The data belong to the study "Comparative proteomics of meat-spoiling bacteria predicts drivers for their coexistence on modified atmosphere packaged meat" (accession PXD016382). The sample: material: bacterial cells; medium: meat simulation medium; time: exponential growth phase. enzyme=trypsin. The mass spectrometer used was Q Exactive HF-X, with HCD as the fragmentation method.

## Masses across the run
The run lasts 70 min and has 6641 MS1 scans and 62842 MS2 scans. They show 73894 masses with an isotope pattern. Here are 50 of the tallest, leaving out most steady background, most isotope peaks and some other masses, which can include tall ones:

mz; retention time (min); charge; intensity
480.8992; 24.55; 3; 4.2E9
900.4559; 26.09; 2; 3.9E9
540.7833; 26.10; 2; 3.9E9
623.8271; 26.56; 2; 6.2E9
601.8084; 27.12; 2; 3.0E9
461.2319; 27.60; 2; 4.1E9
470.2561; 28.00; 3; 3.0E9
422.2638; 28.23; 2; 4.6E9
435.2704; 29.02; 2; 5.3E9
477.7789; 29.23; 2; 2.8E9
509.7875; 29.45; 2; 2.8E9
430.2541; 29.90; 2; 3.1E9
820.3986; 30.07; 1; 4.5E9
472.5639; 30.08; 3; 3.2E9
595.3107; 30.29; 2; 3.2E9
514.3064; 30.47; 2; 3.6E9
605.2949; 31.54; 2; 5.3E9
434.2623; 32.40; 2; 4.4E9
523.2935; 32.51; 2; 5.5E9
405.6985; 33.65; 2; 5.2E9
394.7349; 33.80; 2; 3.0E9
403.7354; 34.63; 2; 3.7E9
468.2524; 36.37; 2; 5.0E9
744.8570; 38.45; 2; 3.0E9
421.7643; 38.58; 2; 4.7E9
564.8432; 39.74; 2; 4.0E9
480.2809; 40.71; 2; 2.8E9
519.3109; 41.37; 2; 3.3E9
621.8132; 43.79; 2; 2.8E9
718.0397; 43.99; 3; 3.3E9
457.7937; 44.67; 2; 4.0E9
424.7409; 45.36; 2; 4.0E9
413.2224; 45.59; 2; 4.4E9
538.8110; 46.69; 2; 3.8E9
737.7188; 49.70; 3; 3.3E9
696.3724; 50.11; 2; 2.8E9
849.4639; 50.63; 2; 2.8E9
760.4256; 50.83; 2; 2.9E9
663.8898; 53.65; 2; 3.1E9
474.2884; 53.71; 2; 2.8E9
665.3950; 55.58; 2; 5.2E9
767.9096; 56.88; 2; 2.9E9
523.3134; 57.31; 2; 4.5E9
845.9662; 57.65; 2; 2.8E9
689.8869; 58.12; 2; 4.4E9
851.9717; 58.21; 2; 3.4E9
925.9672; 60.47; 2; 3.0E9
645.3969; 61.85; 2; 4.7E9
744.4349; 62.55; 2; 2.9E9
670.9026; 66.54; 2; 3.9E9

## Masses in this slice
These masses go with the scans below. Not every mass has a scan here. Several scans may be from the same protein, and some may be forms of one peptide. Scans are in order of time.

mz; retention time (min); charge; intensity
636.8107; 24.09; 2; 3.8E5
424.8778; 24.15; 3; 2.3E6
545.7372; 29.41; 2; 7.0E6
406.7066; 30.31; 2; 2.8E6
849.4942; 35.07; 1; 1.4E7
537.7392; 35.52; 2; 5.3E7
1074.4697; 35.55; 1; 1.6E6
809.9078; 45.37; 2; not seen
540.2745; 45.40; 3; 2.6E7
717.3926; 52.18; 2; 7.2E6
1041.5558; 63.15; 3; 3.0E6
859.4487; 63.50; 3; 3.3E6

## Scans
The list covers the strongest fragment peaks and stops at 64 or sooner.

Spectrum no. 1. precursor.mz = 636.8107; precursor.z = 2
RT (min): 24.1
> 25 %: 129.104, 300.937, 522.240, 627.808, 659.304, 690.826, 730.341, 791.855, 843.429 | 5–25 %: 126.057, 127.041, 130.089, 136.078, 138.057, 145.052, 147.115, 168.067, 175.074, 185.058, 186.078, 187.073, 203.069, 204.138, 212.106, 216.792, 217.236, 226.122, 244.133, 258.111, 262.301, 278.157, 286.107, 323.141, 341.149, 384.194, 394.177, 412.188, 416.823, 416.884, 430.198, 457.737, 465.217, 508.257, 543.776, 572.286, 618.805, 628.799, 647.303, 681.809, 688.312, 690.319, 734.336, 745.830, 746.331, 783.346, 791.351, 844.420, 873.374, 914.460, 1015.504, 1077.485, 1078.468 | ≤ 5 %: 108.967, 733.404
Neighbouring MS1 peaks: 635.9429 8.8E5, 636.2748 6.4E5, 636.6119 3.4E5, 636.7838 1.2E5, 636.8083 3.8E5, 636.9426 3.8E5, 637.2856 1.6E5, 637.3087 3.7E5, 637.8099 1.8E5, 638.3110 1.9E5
Fragment annotation: y1-H2O 129.104, y1-NH3 130.089, y1 147.115, b2 187.073, y2 204.138, int ATA-H2O 226.122, int ATA 244.133, b3 258.111, b4-H2O 341.149, b5-H2O 412.188, b5 430.198, y9^2 457.737, y4 465.217, y10^2 508.257, y5 522.240, y11^2 543.776, y12^2 572.286, p-H2O^2 627.808, y6 659.304, y7 730.341, y8 843.429, y9 914.460, y10 1015.504
Leading candidate: EGATAIAHGC(cam)TGK, probability 99%
Protein: Argininosuccinate synthase (argG, A0AAW9K4D6)

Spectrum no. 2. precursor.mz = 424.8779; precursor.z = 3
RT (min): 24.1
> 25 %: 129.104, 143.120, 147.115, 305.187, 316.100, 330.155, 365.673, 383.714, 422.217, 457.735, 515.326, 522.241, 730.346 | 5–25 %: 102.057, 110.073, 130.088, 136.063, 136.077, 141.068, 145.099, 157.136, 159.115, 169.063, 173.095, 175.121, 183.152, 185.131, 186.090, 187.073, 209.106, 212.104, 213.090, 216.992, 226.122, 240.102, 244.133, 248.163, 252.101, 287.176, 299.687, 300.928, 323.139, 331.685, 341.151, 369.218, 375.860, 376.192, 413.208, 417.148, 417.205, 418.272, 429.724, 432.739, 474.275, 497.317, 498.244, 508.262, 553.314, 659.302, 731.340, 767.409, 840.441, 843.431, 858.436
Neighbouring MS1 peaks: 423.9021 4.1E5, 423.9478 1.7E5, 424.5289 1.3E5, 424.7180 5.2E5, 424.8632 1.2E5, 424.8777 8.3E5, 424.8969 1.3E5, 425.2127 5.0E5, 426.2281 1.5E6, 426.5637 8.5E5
Same neutral mass as scan 1, at another charge and at about the same time. The peaks in common include that scan's b2, y1, y5, y6, y7, y8, y9^2 and y10^2.
Fragment annotation: a1 102.057, H immonium 110.073, y1-H2O 129.104, y1-NH3 130.088, y1 147.115, b2-H2O 169.063, b2 187.073, int ATA-H2O 226.122, b3-H2O 240.102, int ATA 244.133, y3-H2O 287.176, y3 305.187, y6^2 330.155, b4-H2O 341.151, y7^2 365.673, b8^2 376.192, y8-H2O^2 413.208, y8^2 422.217, y9^2 457.735, y10^2 508.262, y5 522.241, y6 659.302, y7 730.346, y8 843.431
Leading candidate: EGATAIAHGC(cam)TGK, probability 99%
Protein: Argininosuccinate synthase (argG, A0AAW9K4D6)

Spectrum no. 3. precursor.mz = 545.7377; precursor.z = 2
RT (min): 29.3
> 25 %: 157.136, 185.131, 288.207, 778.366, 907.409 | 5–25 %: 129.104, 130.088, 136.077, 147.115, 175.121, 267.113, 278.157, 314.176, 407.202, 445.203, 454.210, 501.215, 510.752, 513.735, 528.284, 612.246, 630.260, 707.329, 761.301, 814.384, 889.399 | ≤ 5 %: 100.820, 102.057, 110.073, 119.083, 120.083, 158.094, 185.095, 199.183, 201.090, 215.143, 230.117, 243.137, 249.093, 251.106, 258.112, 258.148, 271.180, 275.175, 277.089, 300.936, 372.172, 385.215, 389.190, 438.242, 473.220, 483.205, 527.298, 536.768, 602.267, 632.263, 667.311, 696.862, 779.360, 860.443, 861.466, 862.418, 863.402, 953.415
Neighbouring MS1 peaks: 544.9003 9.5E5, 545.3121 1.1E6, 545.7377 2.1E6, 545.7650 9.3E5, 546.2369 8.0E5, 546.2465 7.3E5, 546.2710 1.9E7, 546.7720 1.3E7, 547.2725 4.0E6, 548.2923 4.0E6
Fragment annotation: E immonium 102.057, F immonium 120.083, y1-H2O 129.104, y1-NH3 130.088, Y immonium 136.077, y1 147.115, a2 249.093, y2-NH3 258.148, y2 275.175, b2 277.089, y3 438.242, p-CH4SO^2 513.735, y5 667.311, y6 814.384
Leading candidate: M(ox)EFNDYQK, probability 90%
Protein: Nucleoside triphosphate pyrophosphohydrolase family protein (RAK27_05995, A0AAW9JRQ8)
Looks chimeric with: AIEAYHEMK, 2+, precursor 546.27. Ions: b2 185.131, y2 278.157, b3 314.176, b4 385.215, y3 407.202, y5 707.329, y6 778.366, y7 907.409

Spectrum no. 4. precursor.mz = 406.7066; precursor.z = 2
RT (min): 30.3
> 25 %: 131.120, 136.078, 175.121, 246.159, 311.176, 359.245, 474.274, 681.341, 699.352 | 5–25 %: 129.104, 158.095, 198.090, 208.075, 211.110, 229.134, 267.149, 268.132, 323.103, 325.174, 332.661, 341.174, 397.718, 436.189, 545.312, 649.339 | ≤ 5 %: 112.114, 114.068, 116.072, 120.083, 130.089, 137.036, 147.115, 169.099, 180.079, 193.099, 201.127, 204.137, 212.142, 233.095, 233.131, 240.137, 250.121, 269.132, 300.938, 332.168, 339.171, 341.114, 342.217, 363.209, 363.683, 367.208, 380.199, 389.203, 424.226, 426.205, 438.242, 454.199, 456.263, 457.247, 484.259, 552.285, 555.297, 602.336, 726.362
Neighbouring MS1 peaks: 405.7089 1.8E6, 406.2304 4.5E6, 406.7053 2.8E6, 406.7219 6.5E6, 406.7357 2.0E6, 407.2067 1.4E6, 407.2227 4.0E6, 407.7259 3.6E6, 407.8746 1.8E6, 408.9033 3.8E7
Fragment annotation: F immonium 120.083, y1-H2O 129.104, y1-NH3 130.089, Y immonium 136.078, y1 147.115, y4-NH3^2 211.110, a2 233.131, y5-NH3^2 268.132, y6^2 325.174, y3-H2O 363.209, y4 438.242, y5 552.285, y6 649.339
Leading candidate: YPNGFSK, probability 90%
Protein: Nucleoside triphosphate pyrophosphohydrolase family protein (RAK27_05995, A0AAW9JRQ8)

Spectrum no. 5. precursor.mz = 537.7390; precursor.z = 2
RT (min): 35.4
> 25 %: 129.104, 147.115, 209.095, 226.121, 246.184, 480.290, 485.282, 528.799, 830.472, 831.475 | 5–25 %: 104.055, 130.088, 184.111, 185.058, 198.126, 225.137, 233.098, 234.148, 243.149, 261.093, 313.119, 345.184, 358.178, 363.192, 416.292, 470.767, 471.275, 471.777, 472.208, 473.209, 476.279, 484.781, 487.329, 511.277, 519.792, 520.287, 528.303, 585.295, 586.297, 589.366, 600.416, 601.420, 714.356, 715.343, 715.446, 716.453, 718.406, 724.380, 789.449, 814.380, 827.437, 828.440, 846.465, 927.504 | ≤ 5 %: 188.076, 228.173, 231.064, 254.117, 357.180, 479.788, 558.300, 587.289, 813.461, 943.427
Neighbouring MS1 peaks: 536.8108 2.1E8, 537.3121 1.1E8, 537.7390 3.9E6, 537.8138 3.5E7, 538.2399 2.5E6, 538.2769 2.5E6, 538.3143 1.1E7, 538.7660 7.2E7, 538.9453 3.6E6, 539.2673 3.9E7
Relative to scan 3, this peptide measures about 16.00 Da lighter. The peaks in common include scan 3's y1 and y6. Shifted by that mass: scan 3's b2 to 261.093.
Fragment annotation: M immonium 104.055, y1-H2O 129.104, y1-NH3 130.088, y1 147.115, a2 233.098, b2 261.093, y6 814.380, y7 943.427
Leading candidate: MEFNDYQK, probability 90%
Protein: Nucleoside triphosphate pyrophosphohydrolase family protein (RAK27_05995, A0AAW9JRQ8)
Looks chimeric with: NKDDIAGIVK, 2+, precursor 536.81. Ions: b2 243.149, y2 246.184, b3 358.178, y4 416.292, y5 487.329, y6 600.416, y7 715.446, b8 827.437, y8 830.472

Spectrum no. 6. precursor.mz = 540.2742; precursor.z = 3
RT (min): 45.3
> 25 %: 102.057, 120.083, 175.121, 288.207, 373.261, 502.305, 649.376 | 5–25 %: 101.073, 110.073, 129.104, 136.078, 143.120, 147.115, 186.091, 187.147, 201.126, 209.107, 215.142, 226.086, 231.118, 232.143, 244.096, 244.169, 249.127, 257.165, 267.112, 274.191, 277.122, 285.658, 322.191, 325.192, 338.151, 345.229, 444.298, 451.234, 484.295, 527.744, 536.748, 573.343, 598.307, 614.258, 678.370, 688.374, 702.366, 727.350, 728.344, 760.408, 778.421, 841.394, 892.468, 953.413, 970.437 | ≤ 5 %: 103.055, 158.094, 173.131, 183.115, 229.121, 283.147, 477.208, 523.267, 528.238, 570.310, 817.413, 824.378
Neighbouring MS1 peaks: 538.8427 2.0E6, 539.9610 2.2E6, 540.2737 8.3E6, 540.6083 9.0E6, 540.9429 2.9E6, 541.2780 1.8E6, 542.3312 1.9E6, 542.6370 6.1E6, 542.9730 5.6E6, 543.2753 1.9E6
Fragment annotation: E immonium 102.057, H immonium 110.073, F immonium 120.083, y1-NH3 158.094, y1 175.121, int EV-CO 201.126, int AH 209.107, int EN-H2O 226.086, int EV 229.121, int EN 244.096, int EF-CO 249.127, y2-NH3 257.165, int HE 267.112, y2 274.191, int EF 277.122, b3 322.191, y5^2 325.192, int AHE 338.151, y3 373.261, b4 451.234, b8-NH3^2 477.208, y4-H2O 484.295, y4 502.305, a5 570.310, b5 598.307, y5 649.376, b6 727.350, y6-H2O 760.408, y6 778.421, b7 841.394, y7 892.468, b8-NH3 953.413, b8 970.437
Leading candidate: IAHEFENEFEVVR, probability 99%
Protein: Cyclic-di-AMP-binding protein CbpB (cbpB, A0AAW9JP17)

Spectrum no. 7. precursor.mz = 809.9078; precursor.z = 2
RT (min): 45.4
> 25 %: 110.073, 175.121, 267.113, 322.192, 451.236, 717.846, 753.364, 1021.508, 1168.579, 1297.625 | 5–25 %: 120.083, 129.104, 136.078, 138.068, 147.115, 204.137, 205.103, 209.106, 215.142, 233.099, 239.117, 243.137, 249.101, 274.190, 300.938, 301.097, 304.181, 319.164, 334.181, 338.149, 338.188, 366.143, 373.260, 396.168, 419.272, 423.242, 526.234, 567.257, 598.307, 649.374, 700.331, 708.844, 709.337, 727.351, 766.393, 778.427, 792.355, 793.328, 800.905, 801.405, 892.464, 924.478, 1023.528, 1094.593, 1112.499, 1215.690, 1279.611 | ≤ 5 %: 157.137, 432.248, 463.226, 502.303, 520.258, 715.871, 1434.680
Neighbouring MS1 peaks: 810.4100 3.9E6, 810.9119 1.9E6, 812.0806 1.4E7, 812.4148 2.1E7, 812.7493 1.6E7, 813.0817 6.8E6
Same neutral mass as scan 6, at another charge and at about the same time. Shared peaks include that scan's b6, y1, y2, y3, y4, y5, y6 and y7.
Fragment annotation: H immonium 110.073, F immonium 120.083, a2 157.137, y1 175.121, int AH 209.106, int HE-CO 239.117, int HE-H2O 249.101, int HE 267.113, y2 274.190, b3-H2O 304.181, b3 322.192, int AHE 338.149, y3 373.260, a4 423.242, b4 451.236, y4 502.303, b5 598.307, y5 649.374, y11-H2O^2 708.844, b6-H2O 709.337, y11^2 717.846, b6 727.351, y12^2 753.364, y6 778.427, p-H2O^2 800.905, y7 892.464, y8 1021.508, y9 1168.579, y10-H2O 1279.611, y10 1297.625, y11 1434.680
Leading candidate: IAHEFENEFEVVR, probability 99%
Protein: Cyclic-di-AMP-binding protein CbpB (cbpB, A0AAW9JP17)

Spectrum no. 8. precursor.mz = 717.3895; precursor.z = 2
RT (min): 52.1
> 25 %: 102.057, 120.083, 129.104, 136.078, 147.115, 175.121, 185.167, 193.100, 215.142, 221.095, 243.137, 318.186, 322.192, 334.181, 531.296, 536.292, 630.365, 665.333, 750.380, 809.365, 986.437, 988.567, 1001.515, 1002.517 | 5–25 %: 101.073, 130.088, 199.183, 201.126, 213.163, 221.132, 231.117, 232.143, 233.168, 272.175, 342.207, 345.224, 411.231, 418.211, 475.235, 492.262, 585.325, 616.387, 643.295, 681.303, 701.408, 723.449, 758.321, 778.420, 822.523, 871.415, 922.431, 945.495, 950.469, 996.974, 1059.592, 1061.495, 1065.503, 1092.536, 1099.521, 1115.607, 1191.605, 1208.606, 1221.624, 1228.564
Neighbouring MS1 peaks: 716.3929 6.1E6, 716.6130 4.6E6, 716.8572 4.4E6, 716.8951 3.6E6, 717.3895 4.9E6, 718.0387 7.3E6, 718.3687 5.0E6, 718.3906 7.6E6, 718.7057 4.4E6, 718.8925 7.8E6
Fragment annotation: no ion series assigned
Leading candidate: unknown

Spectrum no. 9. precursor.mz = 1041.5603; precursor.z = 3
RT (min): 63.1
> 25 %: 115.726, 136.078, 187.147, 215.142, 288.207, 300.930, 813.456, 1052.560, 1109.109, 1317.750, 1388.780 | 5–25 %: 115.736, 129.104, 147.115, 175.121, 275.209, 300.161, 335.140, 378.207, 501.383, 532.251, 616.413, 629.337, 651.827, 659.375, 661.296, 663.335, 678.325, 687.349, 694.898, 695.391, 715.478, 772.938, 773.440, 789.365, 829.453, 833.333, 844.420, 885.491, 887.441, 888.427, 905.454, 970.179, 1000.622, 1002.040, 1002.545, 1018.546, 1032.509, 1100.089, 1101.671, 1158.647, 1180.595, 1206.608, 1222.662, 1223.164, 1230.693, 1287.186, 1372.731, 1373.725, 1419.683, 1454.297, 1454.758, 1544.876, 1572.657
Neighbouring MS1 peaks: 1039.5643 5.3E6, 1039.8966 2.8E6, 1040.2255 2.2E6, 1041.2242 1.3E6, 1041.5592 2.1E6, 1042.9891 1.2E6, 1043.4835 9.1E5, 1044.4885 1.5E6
Fragment annotation: y1-H2O 129.104, Y immonium 136.078, y1 147.115, a2 187.147, b2 215.142, y2 275.209, int YGN 335.140, b3 378.207, y4 501.383, b5-NH3 532.251, y5 616.413, y12^2 659.375, b6-NH3 661.296, b6 678.325, y13^2 694.898, y6 715.478, y15^2 772.938, y15^2 13C 773.440, b7-NH3 789.365, b8-H2O 887.441, b8-NH3 888.427, b8 905.454, y9 1000.622, y19^2 1002.040, y19^2 13C 1002.545, b9 1018.546, y20^2 1052.560, y21-H2O^2 1100.089, y10 1101.671, y21^2 1109.109, y22^2 1158.647, y23^2 1222.662, y23^2 13C 1223.164, y11 1230.693, y24^2 1287.186, y12 1317.750, y26^2 1372.731, y13 1388.780, y15 1544.876
Leading candidate: TLYGNEQVLTNC(cam)ALGVASETGEVVDLIKK with an M+1 precursor, probability 99%
Protein: Nucleoside triphosphate pyrophosphohydrolase family protein (RAK27_05995, A0AAW9JRQ8)

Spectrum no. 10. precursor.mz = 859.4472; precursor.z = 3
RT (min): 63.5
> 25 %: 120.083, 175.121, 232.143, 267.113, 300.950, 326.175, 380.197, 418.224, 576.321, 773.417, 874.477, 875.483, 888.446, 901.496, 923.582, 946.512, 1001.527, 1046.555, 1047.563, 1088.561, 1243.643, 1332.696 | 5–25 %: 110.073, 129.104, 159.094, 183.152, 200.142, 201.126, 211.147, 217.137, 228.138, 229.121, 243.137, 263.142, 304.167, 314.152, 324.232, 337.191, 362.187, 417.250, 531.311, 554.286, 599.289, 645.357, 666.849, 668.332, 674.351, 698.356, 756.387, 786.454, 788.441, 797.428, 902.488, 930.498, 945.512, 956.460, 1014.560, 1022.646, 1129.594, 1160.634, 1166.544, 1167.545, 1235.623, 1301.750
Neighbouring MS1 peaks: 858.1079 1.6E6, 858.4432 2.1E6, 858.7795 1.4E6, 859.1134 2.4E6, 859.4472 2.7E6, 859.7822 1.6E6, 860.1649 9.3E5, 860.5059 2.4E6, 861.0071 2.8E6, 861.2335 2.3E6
Fragment annotation: H immonium 110.073, F immonium 120.083, W immonium 159.094, y1 175.121, int IP-CO 183.152, int NL-CO 200.142, int SI 201.126, int IP 211.147, int NL 228.138, int ID 229.121, y2 232.143, int EI 243.137, b2 267.113, int PID 326.175, b6^2 337.191, b3-H2O 362.187, b3 380.197, y3 418.224, y4 531.311, int PIDLD 554.286, b5 576.321, y5 645.357, y11^2 666.849, int PIDLDN 668.332, y6-NH3 756.387, y6 773.417, b7 786.454, y7 888.446, b8 901.496, y8 1001.527, b9 1014.560, y9 1088.561, b10 1129.594, y10 1235.623, b11 1243.643, y11 1332.696
Leading candidate: HEIPVPIDLDNPFSIDQNLWGR with an M+1 precursor, probability 99%
Protein: Argininosuccinate synthase (argG, A0AAW9K4D6)

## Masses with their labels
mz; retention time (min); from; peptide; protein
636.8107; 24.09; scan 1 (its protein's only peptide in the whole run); EGATAIAHGC(cam)TGK; argG (rests on one peptide)
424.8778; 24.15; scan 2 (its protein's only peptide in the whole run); EGATAIAHGC(cam)TGK; argG (rests on one peptide)
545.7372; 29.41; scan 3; M(ox)EFNDYQK; Nucleoside triphosphate pyrophosphohydrolase family protein (A0AAW9JRQ8)
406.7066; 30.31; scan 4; YPNGFSK; Nucleoside triphosphate pyrophosphohydrolase family protein (A0AAW9JRQ8)
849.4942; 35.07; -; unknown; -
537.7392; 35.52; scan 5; MEFNDYQK; Nucleoside triphosphate pyrophosphohydrolase family protein (A0AAW9JRQ8)
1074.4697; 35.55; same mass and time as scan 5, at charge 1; MEFNDYQK; Nucleoside triphosphate pyrophosphohydrolase family protein (A0AAW9JRQ8)
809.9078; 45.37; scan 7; IAHEFENEFEVVR; cbpB
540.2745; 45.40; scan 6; IAHEFENEFEVVR; cbpB
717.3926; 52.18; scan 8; unknown; -
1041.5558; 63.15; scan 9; TLYGNEQVLTNC(cam)ALGVASETGEVVDLIKK with an M+1 precursor; Nucleoside triphosphate pyrophosphohydrolase family protein (A0AAW9JRQ8)
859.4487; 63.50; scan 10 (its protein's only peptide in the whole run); HEIPVPIDLDNPFSIDQNLWGR with an M+1 precursor; argG (rests on one peptide)

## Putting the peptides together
- Scans 1, 2 and 10: 2 peptides of Argininosuccinate synthase (argG, A0AAW9K4D6). These scans cover residues 108-120 and 161-182 of its 397 residues.
- Scans 3, 4, 5 and 9: 3 peptides of Nucleoside triphosphate pyrophosphohydrolase family protein (RAK27_05995, A0AAW9JRQ8). These scans cover residues 1-8, 13-41 and 91-97 of its 106 residues.